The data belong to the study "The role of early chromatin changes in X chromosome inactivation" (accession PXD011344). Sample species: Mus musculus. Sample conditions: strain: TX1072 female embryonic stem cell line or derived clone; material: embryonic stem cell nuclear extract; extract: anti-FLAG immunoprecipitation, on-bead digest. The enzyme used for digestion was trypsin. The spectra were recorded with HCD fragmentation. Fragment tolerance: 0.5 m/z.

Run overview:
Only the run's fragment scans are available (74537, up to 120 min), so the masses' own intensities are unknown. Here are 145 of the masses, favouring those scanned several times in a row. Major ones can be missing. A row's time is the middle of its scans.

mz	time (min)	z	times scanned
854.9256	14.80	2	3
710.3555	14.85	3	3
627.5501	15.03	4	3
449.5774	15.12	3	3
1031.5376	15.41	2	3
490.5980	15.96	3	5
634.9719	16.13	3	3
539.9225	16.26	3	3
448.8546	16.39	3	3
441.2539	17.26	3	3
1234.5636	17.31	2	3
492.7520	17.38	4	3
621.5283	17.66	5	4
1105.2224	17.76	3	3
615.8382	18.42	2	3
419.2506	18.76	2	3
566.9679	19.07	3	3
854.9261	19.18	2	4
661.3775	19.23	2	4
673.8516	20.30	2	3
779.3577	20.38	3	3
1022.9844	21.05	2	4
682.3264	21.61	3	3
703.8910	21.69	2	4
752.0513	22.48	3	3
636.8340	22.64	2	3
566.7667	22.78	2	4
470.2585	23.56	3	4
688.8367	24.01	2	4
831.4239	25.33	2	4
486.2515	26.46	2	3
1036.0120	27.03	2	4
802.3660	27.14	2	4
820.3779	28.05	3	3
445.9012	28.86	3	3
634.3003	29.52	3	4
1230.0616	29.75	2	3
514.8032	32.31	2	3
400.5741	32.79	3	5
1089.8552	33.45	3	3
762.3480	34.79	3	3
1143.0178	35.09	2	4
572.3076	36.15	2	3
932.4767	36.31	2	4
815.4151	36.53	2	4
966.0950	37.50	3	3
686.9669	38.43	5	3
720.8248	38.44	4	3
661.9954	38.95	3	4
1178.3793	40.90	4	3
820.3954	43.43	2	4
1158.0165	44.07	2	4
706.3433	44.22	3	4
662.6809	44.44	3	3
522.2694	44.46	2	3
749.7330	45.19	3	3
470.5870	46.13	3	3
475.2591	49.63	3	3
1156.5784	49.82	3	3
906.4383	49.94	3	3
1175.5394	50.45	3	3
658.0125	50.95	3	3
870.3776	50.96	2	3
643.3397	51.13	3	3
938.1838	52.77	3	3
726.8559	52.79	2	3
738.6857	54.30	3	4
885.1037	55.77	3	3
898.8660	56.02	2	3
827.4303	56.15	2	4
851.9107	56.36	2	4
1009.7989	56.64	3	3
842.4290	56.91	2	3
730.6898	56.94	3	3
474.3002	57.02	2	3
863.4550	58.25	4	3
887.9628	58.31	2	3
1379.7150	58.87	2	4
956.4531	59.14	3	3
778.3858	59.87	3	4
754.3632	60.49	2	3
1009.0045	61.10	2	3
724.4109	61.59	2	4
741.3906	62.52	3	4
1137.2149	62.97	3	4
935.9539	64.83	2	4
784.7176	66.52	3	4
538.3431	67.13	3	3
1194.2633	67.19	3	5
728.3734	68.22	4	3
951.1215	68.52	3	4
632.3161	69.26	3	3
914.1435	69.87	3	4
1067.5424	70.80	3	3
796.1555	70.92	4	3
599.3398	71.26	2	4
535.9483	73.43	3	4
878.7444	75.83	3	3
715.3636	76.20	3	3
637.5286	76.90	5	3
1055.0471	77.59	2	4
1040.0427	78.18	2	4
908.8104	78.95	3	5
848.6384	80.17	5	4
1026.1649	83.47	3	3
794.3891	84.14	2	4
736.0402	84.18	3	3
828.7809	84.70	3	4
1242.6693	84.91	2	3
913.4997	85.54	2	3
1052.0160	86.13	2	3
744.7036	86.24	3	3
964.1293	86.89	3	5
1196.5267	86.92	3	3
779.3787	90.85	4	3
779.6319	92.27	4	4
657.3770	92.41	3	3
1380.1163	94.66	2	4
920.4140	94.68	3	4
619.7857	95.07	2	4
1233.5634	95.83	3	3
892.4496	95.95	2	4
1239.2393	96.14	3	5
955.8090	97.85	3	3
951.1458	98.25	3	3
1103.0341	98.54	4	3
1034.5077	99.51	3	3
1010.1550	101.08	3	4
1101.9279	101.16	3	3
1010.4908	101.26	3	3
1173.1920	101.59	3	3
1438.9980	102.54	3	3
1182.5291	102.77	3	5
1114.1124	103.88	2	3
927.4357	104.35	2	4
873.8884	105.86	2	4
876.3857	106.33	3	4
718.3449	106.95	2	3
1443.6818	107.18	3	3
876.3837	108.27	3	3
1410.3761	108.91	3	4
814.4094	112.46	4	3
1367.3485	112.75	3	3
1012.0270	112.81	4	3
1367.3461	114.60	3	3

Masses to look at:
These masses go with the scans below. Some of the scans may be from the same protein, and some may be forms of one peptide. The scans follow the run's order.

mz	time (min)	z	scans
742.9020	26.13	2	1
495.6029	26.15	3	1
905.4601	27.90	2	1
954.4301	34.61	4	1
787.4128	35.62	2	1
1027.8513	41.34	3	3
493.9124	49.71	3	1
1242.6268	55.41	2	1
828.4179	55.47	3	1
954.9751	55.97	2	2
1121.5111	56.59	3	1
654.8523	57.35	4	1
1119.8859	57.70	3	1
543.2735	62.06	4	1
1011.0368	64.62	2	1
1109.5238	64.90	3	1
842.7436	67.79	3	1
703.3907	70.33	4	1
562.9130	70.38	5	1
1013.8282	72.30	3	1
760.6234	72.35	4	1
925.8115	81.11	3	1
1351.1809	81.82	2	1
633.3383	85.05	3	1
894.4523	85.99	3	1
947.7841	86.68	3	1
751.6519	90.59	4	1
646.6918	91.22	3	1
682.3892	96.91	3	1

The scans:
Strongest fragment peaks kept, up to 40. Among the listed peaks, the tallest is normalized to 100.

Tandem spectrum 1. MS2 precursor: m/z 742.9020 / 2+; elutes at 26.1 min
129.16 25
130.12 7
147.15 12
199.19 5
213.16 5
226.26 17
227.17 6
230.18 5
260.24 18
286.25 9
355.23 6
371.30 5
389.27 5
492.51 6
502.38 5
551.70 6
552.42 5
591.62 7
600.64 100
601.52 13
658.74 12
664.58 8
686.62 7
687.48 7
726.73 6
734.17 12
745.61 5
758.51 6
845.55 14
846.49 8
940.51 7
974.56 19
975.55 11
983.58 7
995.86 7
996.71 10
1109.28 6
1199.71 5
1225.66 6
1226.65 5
Ranking:
- LGDPKESAGQLELK (very strong, 99%)
Annotated peaks:
129.16,y1-H2O
147.15,y1
260.24,y2
286.25,b3
355.23,a4
371.30,y3-H2O
389.27,y3
502.38,y4
600.64,y11++
686.62,y13++
687.48,y6
734.17,precursor-H2O++
758.51,y7
845.55,y8
846.49,y8 M+1
974.56,y9
975.55,y9 M+1
983.58,b10
1199.71,y11
1225.66,b12
1226.65,b12 M+1

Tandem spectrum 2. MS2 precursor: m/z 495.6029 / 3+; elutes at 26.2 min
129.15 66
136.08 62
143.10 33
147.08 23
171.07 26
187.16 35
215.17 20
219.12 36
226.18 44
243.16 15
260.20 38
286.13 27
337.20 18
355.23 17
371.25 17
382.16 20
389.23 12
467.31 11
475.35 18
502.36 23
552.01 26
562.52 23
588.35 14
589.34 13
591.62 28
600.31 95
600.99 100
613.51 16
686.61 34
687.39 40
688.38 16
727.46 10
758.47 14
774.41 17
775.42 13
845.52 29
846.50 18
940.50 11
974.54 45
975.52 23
Same neutral mass as scan 1, in a different charge state and at about the same time. Shared peaks include that scan's y3, y4, y6, y7, y8, y9, y11++ and y13++.
Ranking:
- LGDPKESAGQLELK (very strong, 99%)
Annotated peaks:
129.15,y1-H2O
143.10,a2
147.08,y1
171.07,b2
243.16,y2-NH3
260.20,y2
286.13,b3
355.23,a4 or b7-H2O++
389.23,y3
502.36,y4
552.01,y10++
600.31,y11++
613.51,b12++
686.61,y13++
687.39,y6
688.38,y6 M+1
727.46,b7
758.47,y7
845.52,y8
846.50,y8 M+1
974.54,y9
975.52,y9 M+1

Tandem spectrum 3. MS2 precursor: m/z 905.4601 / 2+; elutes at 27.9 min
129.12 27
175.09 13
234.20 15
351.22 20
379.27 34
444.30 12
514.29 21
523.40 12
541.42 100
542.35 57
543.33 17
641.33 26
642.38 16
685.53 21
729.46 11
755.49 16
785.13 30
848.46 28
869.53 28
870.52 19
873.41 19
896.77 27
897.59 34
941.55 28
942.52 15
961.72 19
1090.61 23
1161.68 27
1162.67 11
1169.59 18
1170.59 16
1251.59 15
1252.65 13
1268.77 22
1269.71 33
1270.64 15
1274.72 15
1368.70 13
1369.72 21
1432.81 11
Ranking:
- GALHYVNNPDSTPPLSK (very strong, 99%)
Annotated peaks:
129.12,b2
234.20,y2
351.22,a4
379.27,b4
444.30,y4
514.29,a5
523.40,y5-H2O
541.42,y5
641.33,b6
729.46,y7
755.49,b7
785.13,y14++
869.53,b8
870.52,b8 M+1
896.77,precursor-H2O++
941.55,y9
942.52,y9 M+1
1169.59,y11
1170.59,y11 M+1
1251.59,b12-H2O or y12-NH3
1268.77,y12
1269.71,b12
1270.64,b12 M+1

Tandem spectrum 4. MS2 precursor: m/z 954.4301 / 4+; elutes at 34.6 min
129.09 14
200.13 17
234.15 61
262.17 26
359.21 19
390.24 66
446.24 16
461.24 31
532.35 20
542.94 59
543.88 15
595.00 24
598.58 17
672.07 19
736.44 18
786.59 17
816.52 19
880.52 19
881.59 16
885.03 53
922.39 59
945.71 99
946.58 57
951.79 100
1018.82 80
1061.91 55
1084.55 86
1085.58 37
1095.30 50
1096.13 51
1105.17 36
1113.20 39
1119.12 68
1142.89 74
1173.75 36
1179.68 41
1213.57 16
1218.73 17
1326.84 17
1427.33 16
Ranking:
- NFQAATESISNSENIHNGSLEQTEEPETSSHSPSR (very strong, 99%)
Annotated peaks:
234.15,a2
262.17,y2 or b2
359.21,y3
390.24,b3
446.24,y4
461.24,b4
532.35,b5
542.94,y10++
672.07,y12++
786.59,y14++
885.03,y24+++
951.79,y26+++
1018.82,y28+++
1061.91,y29+++
1084.55,y10
1085.58,y10 M+1
1095.30,y30+++
1105.17,y20++
1119.12,y31+++
1142.89,y32+++
1213.57,y11
1218.73,y22++
1326.84,y24++
1427.33,y26++

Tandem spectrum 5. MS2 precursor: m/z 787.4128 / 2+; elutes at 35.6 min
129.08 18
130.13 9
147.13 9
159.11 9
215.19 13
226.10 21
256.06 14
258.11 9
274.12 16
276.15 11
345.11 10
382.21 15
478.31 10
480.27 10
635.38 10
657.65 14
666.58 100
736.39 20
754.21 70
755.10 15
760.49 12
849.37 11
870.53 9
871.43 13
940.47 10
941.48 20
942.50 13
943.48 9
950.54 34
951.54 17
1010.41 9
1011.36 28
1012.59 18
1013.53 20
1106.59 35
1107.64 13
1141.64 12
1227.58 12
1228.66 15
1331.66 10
Ranking:
- EIPQGVTLTSGNTTR (very strong, 99%)
Annotated peaks:
215.19,a2
258.11,y2-H2O
276.15,y2
635.38,y6
666.58,y13++
736.39,y7
849.37,y8
950.54,y9
951.54,y9 M+1
1106.59,y11
1107.64,y11 M+1
1331.66,y13

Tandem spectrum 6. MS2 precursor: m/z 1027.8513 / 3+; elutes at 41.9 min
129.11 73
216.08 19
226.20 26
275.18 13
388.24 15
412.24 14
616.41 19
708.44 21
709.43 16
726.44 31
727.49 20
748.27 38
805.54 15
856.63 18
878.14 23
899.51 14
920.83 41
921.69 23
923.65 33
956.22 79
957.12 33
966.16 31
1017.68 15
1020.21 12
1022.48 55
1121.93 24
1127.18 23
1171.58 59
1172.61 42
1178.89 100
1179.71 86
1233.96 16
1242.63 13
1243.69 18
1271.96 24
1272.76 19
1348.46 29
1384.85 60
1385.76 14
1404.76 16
Ranking:
- EDKGNAKLWDDVLTSLQDGPYQ(deam)IFLSK (very weak, 25%)
- EDKGN(deam)AKLWDDVLTSLQDGPYQIFLSK (very weak, 5%)
These differ only in where the modification sits.
Annotated peaks for the leading candidate:
129.11,y1-H2O
216.08,y2-H2O or b4++
412.24,b4-H2O
899.51,y7
1233.96,y21++

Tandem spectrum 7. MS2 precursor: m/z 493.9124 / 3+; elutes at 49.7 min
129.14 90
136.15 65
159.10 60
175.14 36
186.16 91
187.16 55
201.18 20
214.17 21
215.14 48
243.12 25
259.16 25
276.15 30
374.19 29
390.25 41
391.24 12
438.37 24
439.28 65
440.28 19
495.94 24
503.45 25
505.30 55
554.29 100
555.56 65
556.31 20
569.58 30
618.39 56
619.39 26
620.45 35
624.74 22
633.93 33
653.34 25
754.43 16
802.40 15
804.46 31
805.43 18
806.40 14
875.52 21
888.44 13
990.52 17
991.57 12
Ranking:
- NVEFDAWLDSRK (very strong, 99%)
Annotated peaks:
129.14,y1-H2O
159.10,imm. W
186.16,a2
214.17,b2
390.25,y3
391.24,y3 M+1
438.37,y7++
495.94,y8++
505.30,y4
569.58,y9++
618.39,y5
619.39,y5 M+1
633.93,y10++
804.46,y6
805.43,y6 M+1
875.52,y7
990.52,y8
991.57,y8 M+1

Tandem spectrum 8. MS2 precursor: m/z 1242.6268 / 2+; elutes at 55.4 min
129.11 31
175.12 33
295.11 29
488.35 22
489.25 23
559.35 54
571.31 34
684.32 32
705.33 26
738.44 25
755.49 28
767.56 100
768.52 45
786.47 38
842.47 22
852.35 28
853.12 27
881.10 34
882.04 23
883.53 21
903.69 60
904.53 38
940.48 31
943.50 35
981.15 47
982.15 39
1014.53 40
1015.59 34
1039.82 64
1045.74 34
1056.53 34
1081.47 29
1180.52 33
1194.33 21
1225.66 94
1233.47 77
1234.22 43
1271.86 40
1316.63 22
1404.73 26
Ranking:
- FFVETVGHYSLFLTHSEKGER isolated at M+1 (very strong, 99%)
Annotated peaks:
175.12,y1
295.11,b2
489.25,y4
705.33,y6 or b6-H2O
842.47,y7
852.35,y14++
881.10,y15++
943.50,y8
981.15,y17++
1045.74,y18++
1056.53,y9
1233.47,precursor-H2O++
1316.63,y11

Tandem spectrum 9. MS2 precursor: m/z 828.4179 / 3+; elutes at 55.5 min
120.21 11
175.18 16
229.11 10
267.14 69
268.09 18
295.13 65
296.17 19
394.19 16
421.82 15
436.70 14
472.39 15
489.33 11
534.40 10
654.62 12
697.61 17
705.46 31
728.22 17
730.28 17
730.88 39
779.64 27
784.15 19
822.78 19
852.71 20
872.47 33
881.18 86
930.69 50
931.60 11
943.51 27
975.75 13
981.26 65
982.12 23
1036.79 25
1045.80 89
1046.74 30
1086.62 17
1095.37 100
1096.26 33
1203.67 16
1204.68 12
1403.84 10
Ranking:
- FFVETVGHYSLFLTHSEKGER (very strong, 99%)
Annotated peaks:
120.21,imm. F
175.18,y1
267.14,a2
295.13,b2
394.19,b3
421.82,y7++
472.39,y8++ or y4-NH3
489.33,y4
654.62,y17+++
697.61,y18+++
705.46,y6
779.64,y20+++
784.15,y13++
822.78,precursor-H2O+++
852.71,y14++
881.18,y15++
930.69,y16++
943.51,y8
981.26,y17++
1036.79,y18-H2O++
1045.80,y18++
1095.37,y19++
1203.67,y10
1204.68,y10 M+1
1403.84,y12

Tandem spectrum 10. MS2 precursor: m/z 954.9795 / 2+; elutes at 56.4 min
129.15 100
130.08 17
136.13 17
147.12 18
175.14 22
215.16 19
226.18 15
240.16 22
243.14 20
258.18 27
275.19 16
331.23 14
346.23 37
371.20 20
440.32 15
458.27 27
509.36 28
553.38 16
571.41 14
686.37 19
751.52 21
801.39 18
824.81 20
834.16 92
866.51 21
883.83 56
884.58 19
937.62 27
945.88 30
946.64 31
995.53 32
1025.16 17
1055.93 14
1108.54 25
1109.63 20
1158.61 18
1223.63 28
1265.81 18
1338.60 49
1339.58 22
Ranking:
- LEKSIDDLEDELYAQK (very strong, 99%)
Annotated peaks:
129.15,y1-H2O
136.13,imm. Y
147.12,y1
215.16,a2
243.14,b2
258.18,y2-NH3
275.19,y2
346.23,y3
371.20,b3
440.32,b4-H2O
458.27,b4
509.36,y4
553.38,b5-H2O
571.41,b5
686.37,b6
751.52,y6
801.39,b7
834.16,y14++
866.51,y7
945.88,precursor-H2O++
995.53,y8
1108.54,y9
1109.63,y9 M+1
1158.61,b10
1223.63,y10
1338.60,y11
1339.58,y11 M+1

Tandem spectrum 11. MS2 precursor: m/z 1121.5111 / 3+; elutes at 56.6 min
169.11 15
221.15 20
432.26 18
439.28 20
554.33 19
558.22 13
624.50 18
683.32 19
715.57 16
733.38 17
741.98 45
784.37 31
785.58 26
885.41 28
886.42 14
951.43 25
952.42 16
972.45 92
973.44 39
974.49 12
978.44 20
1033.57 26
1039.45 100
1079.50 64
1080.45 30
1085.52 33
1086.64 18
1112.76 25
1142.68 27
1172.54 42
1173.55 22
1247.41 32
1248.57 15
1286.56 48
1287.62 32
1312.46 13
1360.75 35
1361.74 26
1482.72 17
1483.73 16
Ranking:
- KEAGGDFGSETPALSSSGDSPVNSLSTTEDTYR (very strong, 99%)
Annotated peaks:
439.28,y3
554.33,y4
558.22,b6
624.50,b13++
683.32,y5
741.98,y13++
784.37,y6
885.41,y7
886.42,y7 M+1
972.45,y8
973.44,y8 M+1
978.44,b10
1039.45,b22++
1079.50,b11
1080.45,b11 M+1
1085.52,y9
1086.64,y9 M+1
1142.68,y22++
1172.54,y10
1173.55,y10 M+1
1286.56,y11
1287.62,y11 M+1
1360.75,b14
1361.74,b14 M+1
1482.72,y13
1483.73,y13 M+1

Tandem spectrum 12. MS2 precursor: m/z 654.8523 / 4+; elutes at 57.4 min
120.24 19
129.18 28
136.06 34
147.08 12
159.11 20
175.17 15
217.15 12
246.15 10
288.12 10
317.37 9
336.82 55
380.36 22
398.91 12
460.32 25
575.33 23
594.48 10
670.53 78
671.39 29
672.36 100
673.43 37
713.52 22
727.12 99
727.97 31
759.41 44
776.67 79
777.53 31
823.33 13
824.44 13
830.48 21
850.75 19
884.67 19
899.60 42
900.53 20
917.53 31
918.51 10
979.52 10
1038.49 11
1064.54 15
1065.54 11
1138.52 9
Ranking: no peptide assigned

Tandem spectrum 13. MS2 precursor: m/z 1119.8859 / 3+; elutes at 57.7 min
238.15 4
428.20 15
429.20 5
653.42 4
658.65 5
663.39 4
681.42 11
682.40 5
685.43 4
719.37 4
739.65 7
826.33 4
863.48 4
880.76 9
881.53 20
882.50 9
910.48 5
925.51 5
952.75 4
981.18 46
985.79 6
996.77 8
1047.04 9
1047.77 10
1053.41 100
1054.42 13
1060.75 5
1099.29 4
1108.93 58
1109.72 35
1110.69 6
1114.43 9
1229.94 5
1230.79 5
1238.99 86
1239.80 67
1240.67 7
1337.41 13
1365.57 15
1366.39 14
Ranking:
- AEPSAGDGPVPYPQSSGSLIMPRPN(deam)SVAATSSTK (very weak, 25%)
- AEPSAGDGPVPYPQSSGSLIMPRPNSVAATSSTK isolated at M+1 (very weak, 20%)
- AEPSAGDGPVPYPQ(deam)SSGSLIMPRPNSVAATSSTK (very weak, 10%)
Annotated peaks for the leading candidate:
428.20,a5
685.43,b8
863.48,b10-H2O
880.76,y17++
881.53,b10
882.50,b10 M+1
996.77,y20++
1053.41,y32+++
1060.75,y21++
1108.93,y22++
1238.99,y24++
1337.41,y26++
1365.57,y27++

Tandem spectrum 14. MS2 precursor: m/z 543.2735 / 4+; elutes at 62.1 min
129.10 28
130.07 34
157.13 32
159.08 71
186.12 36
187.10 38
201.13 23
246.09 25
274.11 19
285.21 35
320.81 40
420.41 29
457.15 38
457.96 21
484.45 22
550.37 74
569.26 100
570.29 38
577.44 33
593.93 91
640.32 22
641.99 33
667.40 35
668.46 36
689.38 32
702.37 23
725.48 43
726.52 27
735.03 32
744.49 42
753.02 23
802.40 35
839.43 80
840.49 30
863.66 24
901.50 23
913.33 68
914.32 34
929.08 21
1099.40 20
Ranking:
- VTLMEQWENSLHGLDKNR (strong, 90%)
Annotated peaks:
157.13,y1-H2O
159.08,imm. W
201.13,b2
420.41,y7++
484.45,y12-H2O+++
577.44,y10++
641.99,y11++
702.37,y6 or b6
735.03,y12++ or b12++
839.43,y7
840.49,y7 M+1
863.66,y14++
929.08,y15++

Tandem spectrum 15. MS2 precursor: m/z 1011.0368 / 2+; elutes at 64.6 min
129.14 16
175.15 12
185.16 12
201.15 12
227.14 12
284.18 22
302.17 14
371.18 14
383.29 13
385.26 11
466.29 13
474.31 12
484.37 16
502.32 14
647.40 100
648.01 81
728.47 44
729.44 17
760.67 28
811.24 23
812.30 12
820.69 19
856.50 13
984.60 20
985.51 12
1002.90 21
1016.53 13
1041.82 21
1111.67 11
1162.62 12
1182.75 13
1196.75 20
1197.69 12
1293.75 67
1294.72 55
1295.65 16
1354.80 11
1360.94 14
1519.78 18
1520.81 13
Ranking:
- LSTVTPEPPSPSQLLQNGR (strong, 90%)
Annotated peaks:
175.15,y1
201.15,b2
284.18,b3-H2O
302.17,b3
383.29,b4-H2O
474.31,y4
484.37,b5-H2O
502.32,b5
647.40,y12++
728.47,b7
729.44,b7 M+1
760.67,y14++
811.24,y15++
1002.90,precursor-NH3++
1196.75,y11
1197.69,y11 M+1
1293.75,y12
1294.72,y12 M+1
1519.78,y14
1520.81,y14 M+1

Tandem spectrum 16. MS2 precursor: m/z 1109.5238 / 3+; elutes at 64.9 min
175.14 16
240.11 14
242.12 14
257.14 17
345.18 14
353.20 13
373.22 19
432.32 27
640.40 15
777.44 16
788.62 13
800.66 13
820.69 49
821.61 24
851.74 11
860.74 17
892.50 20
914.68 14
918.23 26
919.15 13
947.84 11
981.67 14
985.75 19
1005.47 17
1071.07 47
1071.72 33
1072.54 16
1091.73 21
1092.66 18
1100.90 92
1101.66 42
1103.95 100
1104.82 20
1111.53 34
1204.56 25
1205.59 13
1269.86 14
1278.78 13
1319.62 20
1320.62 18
Ranking:
- DSGIIATITSSSENDDRSGSSLEWNRDGSLR isolated at M+1 (weak, 55%)
Annotated peaks:
175.14,y1
242.12,b3-H2O
345.18,a4
373.22,b4
432.32,y4
640.40,b7-H2O
860.74,y15++
918.23,y16++
947.84,y26+++
1071.07,y30+++

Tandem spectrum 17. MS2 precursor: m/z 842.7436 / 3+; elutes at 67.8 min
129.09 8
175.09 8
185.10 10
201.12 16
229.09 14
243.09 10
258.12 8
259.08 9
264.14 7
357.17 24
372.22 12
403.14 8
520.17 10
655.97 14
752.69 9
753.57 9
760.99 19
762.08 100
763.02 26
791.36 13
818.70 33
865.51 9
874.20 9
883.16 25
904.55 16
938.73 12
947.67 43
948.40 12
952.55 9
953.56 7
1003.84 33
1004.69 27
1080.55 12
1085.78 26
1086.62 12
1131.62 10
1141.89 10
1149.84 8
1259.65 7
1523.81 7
Ranking:
- VEQYLEELPDTEQSGMNKFLR (very strong, 99%)
Annotated peaks:
175.09,y1
201.12,a2
229.09,b2
357.17,b3
520.17,b4
655.97,y11++
762.08,y13++
791.36,y6-NH3
818.70,y14++
865.51,y7
883.16,y15++
947.67,y16++
952.55,y8
953.56,y8 M+1
1003.84,y17++
1080.55,y9
1085.78,y18++
1149.84,y19++

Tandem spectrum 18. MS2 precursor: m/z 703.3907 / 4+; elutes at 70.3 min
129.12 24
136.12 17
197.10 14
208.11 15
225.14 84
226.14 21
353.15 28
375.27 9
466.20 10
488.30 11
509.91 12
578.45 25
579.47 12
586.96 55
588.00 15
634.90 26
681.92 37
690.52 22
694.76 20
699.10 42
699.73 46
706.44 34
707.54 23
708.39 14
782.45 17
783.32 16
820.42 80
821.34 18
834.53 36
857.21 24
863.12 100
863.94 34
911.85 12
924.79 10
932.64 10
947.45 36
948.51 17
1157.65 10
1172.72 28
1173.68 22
Ranking:
- SHQLAAYRDLLIKEPQLQSMLSLR (very strong, 99%)
Annotated peaks:
136.12,imm. Y
197.10,a2
225.14,b2
353.15,b3
375.27,y3
466.20,b4
488.30,y4
578.45,b10++
586.96,y10++
634.90,b11++
699.10,precursor-H2O++++
706.44,y6
782.45,y20+++
820.42,y21+++ or b14++
834.53,y7
863.12,y22+++
932.64,b16++
947.45,y8
948.51,y8 M+1
1172.72,y10
1173.68,y10 M+1

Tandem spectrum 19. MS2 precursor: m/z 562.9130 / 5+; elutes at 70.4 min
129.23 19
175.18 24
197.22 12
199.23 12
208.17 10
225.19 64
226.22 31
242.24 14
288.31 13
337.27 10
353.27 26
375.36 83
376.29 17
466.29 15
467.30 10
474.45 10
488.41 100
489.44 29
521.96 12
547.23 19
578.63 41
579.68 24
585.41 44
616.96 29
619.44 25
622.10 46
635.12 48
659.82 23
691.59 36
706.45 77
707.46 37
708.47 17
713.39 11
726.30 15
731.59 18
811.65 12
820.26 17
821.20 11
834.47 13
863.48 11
The same neutral mass as scan 18, in a different charge state and at about the same time. The peaks in common include that scan's b3, b4, b10++, b11++, y3, y4, y6 and y7.
Ranking:
- SHQLAAYRDLLIKEPQLQSMLSLR (very strong, 99%)
Annotated peaks:
175.18,y1
197.22,a2
225.19,b2
288.31,y2
353.27,b3
375.36,y3
376.29,y3 M+1
466.29,b4
474.45,y8++
488.41,y4
489.44,y4 M+1
521.96,b9++
578.63,b10++
619.44,y5
622.10,b16+++
635.12,b11++
659.82,b17+++
691.59,b12++
706.45,y6
707.46,y6 M+1
731.59,b19+++
820.26,b14++ or y21+++
834.47,y7

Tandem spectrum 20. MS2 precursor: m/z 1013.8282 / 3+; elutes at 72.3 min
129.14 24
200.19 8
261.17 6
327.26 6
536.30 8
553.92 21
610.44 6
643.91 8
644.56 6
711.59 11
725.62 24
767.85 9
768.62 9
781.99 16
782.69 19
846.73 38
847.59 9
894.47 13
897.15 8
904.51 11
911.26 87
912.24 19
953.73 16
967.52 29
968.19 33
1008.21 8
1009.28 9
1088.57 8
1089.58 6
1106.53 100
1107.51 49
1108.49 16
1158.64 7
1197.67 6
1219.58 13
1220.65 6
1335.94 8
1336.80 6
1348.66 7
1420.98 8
Ranking:
- AKGLFEQRVEQYLEELPDTEQSGMNK (very strong, 99%)
Annotated peaks:
129.14,y1-H2O or b3++
200.19,b2
261.17,y2
536.30,y5
553.92,y10++
610.44,y11++
643.91,b11++
725.62,b12++
781.99,b13++
846.73,b14++
894.47,y8
911.26,b15++
967.52,b16++
1008.21,precursor-H2O+++
1009.28,y9
1088.57,y10-H2O
1106.53,y10
1107.51,y10 M+1
1158.64,b10
1197.67,y20++
1219.58,y11
1220.65,y11 M+1
1335.94,y22++
1348.66,y12
1420.98,y24++

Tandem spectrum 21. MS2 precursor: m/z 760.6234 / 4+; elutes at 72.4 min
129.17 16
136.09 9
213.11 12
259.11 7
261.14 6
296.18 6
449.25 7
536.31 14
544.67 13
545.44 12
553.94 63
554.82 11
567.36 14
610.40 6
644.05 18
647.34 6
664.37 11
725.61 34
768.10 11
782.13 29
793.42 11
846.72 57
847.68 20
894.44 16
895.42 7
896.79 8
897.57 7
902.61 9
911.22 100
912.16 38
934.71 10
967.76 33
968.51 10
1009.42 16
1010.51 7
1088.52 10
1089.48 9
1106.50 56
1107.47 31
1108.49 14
The same neutral mass as scan 20, in a different charge state and at about the same time. Recurring here: scan 20's b16++, y2, y5, y8, y9, y10, y10++ and y11++.
Ranking:
- AKGLFEQRVEQYLEELPDTEQSGMNK (very strong, 99%)
Annotated peaks:
129.17,y1-H2O or b3++
136.09,imm. Y
259.11,b5++
261.14,y2
449.25,y4
536.31,y5
553.94,y10++
610.40,y11++
644.05,b11++
647.34,y6-NH3
664.37,y6
725.61,b12++
782.13,b13++
793.42,y7
846.72,b14++
894.44,y8
895.42,y8 M+1
902.61,a8 or b15-NH3++
911.22,b15++
967.76,b16++
1009.42,y9
1010.51,y9 M+1
1088.52,y10-H2O
1106.50,y10
1107.47,y10 M+1

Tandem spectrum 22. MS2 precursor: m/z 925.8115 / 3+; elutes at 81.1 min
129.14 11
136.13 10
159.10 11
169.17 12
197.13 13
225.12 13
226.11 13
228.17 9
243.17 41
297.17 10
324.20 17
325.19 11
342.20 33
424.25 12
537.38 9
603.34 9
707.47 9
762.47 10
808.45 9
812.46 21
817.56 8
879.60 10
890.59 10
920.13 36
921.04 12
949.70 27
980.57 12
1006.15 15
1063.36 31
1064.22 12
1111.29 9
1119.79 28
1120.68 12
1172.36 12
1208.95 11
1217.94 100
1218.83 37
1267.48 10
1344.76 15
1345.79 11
Ranking:
- QNVPVINITYDSSPEEVKTWLQSK (strong, 90%)
Annotated peaks:
129.14,y1-H2O
136.13,imm. Y
159.10,imm. W
225.12,b2-H2O
226.11,b2-NH3
243.17,b2
324.20,b3-H2O
342.20,b3
707.47,b13-H2O++ or y12-H2O++
762.47,y6
808.45,y14-H2O++
812.46,y21+++
817.56,y14++
890.59,y7
920.13,precursor-H2O+++
949.70,y16++
1006.15,y17++
1063.36,y18++
1119.79,y19++
1217.94,y21++
1267.48,y22++
1344.76,y11 or b12

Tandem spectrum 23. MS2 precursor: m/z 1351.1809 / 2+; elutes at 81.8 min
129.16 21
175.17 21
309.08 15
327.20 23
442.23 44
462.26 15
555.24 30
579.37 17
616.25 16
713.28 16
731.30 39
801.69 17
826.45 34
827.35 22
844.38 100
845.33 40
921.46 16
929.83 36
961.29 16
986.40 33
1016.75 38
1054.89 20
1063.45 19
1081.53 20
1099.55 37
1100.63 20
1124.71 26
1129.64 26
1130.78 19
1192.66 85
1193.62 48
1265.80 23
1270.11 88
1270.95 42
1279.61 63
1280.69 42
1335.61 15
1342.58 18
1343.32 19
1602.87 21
Ranking:
- SSDPTQDLPGTPLLSPSSSTSALSVTR (strong, 90%)
Annotated peaks:
175.17,y1 or b2
462.26,y4
616.25,b6
713.28,b7-H2O
731.30,b7
826.45,b8-H2O
844.38,b8
845.33,b8 M+1
921.46,y9
929.83,y19++
986.40,y20++
1081.53,b11-H2O
1099.55,b11
1100.63,b11 M+1
1192.66,y12
1193.62,y12 M+1
1279.61,y13
1280.69,y13 M+1
1602.87,y16

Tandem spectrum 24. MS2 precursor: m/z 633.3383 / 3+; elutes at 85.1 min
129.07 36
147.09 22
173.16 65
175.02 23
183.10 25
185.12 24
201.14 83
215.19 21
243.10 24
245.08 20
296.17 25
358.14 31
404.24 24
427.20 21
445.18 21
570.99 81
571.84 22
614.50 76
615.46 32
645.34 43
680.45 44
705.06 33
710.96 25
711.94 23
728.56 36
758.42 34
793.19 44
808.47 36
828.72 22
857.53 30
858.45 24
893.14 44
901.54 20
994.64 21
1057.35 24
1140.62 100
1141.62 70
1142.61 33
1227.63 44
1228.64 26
Ranking:
- ISLEDLSPSVVLHMTEK (very strong, 99%)
Annotated peaks:
129.07,y1-H2O
147.09,y1
173.16,a2
183.10,b2-H2O
201.14,b2
296.17,b3-H2O
404.24,y11-H2O+++ or y11-NH3+++
570.99,y10++ or b11++
614.50,y11++
645.34,y5
728.56,y13++
758.42,y6 or b7
793.19,y14++
857.53,y7
893.14,y16++
1140.62,y10 or b11
1227.63,y11
1228.64,y11 M+1

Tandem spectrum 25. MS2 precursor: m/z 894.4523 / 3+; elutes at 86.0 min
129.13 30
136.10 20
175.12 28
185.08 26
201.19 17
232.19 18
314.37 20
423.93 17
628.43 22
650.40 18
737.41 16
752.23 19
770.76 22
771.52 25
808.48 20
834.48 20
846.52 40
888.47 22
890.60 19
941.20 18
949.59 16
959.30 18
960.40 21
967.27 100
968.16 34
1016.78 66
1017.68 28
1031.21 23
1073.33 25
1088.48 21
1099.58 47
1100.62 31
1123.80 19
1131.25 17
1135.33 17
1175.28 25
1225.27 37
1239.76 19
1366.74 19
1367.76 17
Ranking:
- TTECTIVPANHFGPIPGVPVGTMWR isolated at M+1 (strong, 90%)
Annotated peaks:
175.12,y1
185.08,b2-H2O
423.93,y7++
650.40,y5
846.52,y7
967.27,y18++
1016.78,y19++
1073.33,y20++
1099.58,y10
1100.62,y10 M+1
1123.80,y21++
1175.28,y22++
1239.76,y23++
1366.74,y13
1367.76,y13 M+1

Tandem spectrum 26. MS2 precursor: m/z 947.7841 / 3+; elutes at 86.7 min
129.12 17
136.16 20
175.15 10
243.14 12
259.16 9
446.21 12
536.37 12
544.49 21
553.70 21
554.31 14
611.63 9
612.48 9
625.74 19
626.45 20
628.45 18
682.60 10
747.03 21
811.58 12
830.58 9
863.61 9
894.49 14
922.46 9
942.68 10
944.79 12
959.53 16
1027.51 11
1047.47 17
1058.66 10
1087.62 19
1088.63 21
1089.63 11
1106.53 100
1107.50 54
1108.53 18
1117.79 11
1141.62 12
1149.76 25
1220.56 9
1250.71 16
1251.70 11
Ranking:
- GLFEQRVEQYLEELPDTEQSGMNK isolated at M+1 (strong, 90%)
Annotated peaks:
129.12,y1-H2O
136.16,imm. Y
243.14,y2-H2O
536.37,y5
544.49,b9++
682.60,b11++
747.03,b12++
811.58,b13++
830.58,b7
894.49,y8
959.53,b8
1087.62,b9
1106.53,y10
1107.50,y10 M+1
1250.71,b10
1251.70,b10 M+1

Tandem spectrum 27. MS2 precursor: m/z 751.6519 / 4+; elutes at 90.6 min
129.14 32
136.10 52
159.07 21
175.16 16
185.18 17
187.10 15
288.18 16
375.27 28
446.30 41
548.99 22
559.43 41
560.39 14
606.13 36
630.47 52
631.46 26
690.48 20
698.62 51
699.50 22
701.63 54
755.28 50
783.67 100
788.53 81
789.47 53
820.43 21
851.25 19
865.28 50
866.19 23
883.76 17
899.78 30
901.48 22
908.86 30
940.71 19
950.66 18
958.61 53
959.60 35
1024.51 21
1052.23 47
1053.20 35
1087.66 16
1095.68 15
Ranking:
- KTGVSSSHLQALWIGYSTEGLSAALASLR (very strong, 99%)
Annotated peaks:
136.10,imm. Y
159.07,imm. W
175.16,y1
288.18,y2
375.27,y3
446.30,y4
548.99,b11++
559.43,y5
606.13,b17+++
630.47,y6
631.46,y6 M+1
698.62,b13++
701.63,y7
755.28,b14++
783.67,b15++
788.53,y8
789.47,y8 M+1
865.28,b16++
901.48,y9
908.86,b17++
958.61,y10
959.60,y10 M+1
1052.23,b20++
1087.66,y11

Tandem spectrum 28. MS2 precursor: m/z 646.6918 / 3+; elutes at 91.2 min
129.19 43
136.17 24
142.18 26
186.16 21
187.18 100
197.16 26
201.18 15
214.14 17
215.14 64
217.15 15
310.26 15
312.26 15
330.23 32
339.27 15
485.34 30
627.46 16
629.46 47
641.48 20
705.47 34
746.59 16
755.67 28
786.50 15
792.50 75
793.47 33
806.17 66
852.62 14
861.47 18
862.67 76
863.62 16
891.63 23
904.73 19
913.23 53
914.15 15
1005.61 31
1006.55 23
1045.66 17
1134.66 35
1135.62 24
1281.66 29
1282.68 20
Ranking:
- ITLTDLFENVYGSPLKK (very strong, 99%)
Annotated peaks:
129.19,y1-H2O
136.17,imm. Y
187.18,a2
197.16,b2-H2O
215.14,b2
310.26,b3-H2O
485.34,y4
629.46,y6
641.48,y11++
746.59,y13-H2O++
755.67,y13++
786.50,b7-H2O
792.50,y7
793.47,y7 M+1
806.17,y14++
862.67,y15++
891.63,y8
913.23,y16++
1005.61,y9
1006.55,y9 M+1
1134.66,y10
1135.62,y10 M+1
1281.66,y11
1282.68,y11 M+1

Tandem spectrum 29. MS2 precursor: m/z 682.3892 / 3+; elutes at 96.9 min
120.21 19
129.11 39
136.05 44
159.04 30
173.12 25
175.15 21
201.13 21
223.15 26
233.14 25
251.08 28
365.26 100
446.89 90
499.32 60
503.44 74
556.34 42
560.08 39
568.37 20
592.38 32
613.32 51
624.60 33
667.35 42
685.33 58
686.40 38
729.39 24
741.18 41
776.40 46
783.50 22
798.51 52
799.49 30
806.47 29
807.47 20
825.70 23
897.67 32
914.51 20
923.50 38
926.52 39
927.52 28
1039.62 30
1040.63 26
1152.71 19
Ranking:
- HIEVLHYLLQLWPVQR isolated at M+1 (very strong, 99%)
Annotated peaks:
136.05,imm. Y
159.04,imm. W
175.15,y1
223.15,a2
233.14,b2-H2O
251.08,b2
365.26,b6++
446.89,b7++
499.32,y4
503.44,b8++
560.08,b9++
592.38,b5
667.35,y5-H2O
685.33,y5
729.39,b6
783.50,y12++
798.51,y6
799.49,y6 M+1
897.67,y14++
926.52,y7
927.52,y7 M+1
1039.62,y8
1152.71,y9

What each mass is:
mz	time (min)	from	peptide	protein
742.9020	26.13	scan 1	LGDPKESAGQLELK	Alg13
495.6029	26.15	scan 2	LGDPKESAGQLELK	Alg13
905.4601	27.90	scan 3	GALHYVNNPDSTPPLSK	Syde2
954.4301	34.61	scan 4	NFQAATESISNSENIHNGSLEQTEEPETSSHSPSR	Fam193a
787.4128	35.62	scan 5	EIPQGVTLTSGNTTR	Syde2
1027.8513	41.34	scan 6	EDKGNAKLWDDVLTSLQDGPYQ(deam)IFLSK (only a guess)	Uhrf1, if the peptide is right
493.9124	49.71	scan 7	NVEFDAWLDSRK	Alg13
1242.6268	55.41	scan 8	FFVETVGHYSLFLTHSEKGER isolated at M+1	Dennd2b
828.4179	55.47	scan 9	FFVETVGHYSLFLTHSEKGER	Dennd2b
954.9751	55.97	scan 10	LEKSIDDLEDELYAQK	Tpm1
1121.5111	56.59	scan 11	KEAGGDFGSETPALSSSGDSPVNSLSTTEDTYR	Tanc1
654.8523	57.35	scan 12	not assigned	-
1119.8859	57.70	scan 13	AEPSAGDGPVPYPQSSGSLIMPRPN(deam)SVAATSSTK (only a guess)	Tanc1, if the peptide is right
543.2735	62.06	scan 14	VTLMEQWENSLHGLDKNR	Syde2
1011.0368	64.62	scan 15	LSTVTPEPPSPSQLLQNGR	Fam193a
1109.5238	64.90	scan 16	DSGIIATITSSSENDDRSGSSLEWNRDGSLR isolated at M+1 (uncertain)	Tanc1, if the peptide is right
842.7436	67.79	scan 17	VEQYLEELPDTEQSGMNKFLR	Dennd2b
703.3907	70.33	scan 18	SHQLAAYRDLLIKEPQLQSMLSLR	Tanc1
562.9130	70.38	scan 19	SHQLAAYRDLLIKEPQLQSMLSLR	Tanc1
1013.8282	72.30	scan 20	AKGLFEQRVEQYLEELPDTEQSGMNK	Dennd2b
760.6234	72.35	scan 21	AKGLFEQRVEQYLEELPDTEQSGMNK	Dennd2b
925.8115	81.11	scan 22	QNVPVINITYDSSPEEVKTWLQSK	Eps8
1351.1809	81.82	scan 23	SSDPTQDLPGTPLLSPSSSTSALSVTR	Tanc1
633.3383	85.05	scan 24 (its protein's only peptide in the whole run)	ISLEDLSPSVVLHMTEK	Hunk (rests on one peptide)
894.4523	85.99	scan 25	TTECTIVPANHFGPIPGVPVGTMWR isolated at M+1	Uhrf1
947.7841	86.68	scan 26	GLFEQRVEQYLEELPDTEQSGMNK isolated at M+1	Dennd2b
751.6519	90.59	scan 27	KTGVSSSHLQALWIGYSTEGLSAALASLR	Tanc1
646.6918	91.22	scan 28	ITLTDLFENVYGSPLKK	Syde2
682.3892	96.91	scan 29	HIEVLHYLLQLWPVQR isolated at M+1	Syde2

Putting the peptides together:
- Scans 1, 2 and 7: 2 peptides of UDP-N-acetylglucosamine transferase subunit ALG13 (Alg13, Q9D8C3). These scans cover residues 285-298 and 461-472 of its 1166 residues.
- Scans 3, 5, 14, 28 and 29: 5 peptides of Synapse defective 1, Rho GTPase, homolog 2 (C. elegans) (Syde2, E9PUP1). These scans cover residues 387-403, 672-688, 693-707, 913-930 and 1137-1152 of its 1314 residues.
- Scans 4 and 15: 2 peptides of Protein FAM193A (Fam193a, Q8CGI1). These scans cover residues 960-994 and 1127-1145 of its 1231 residues.
- Scans 8, 9, 17, 20, 21 and 26: 4 peptides of DENN domain-containing protein 2B (Dennd2b, Q924W7). These scans cover residues 1030-1050 and 1093-1121 of its 1134 residues.
- Scans 11, 18, 19, 23 and 27: 4 peptides of Protein TANC1 (Tanc1, Q0VGY8). These scans cover residues 18-50, 448-474, 529-552 and 875-903 of its 1856 residues. Scans 13 and 16 may belong here too.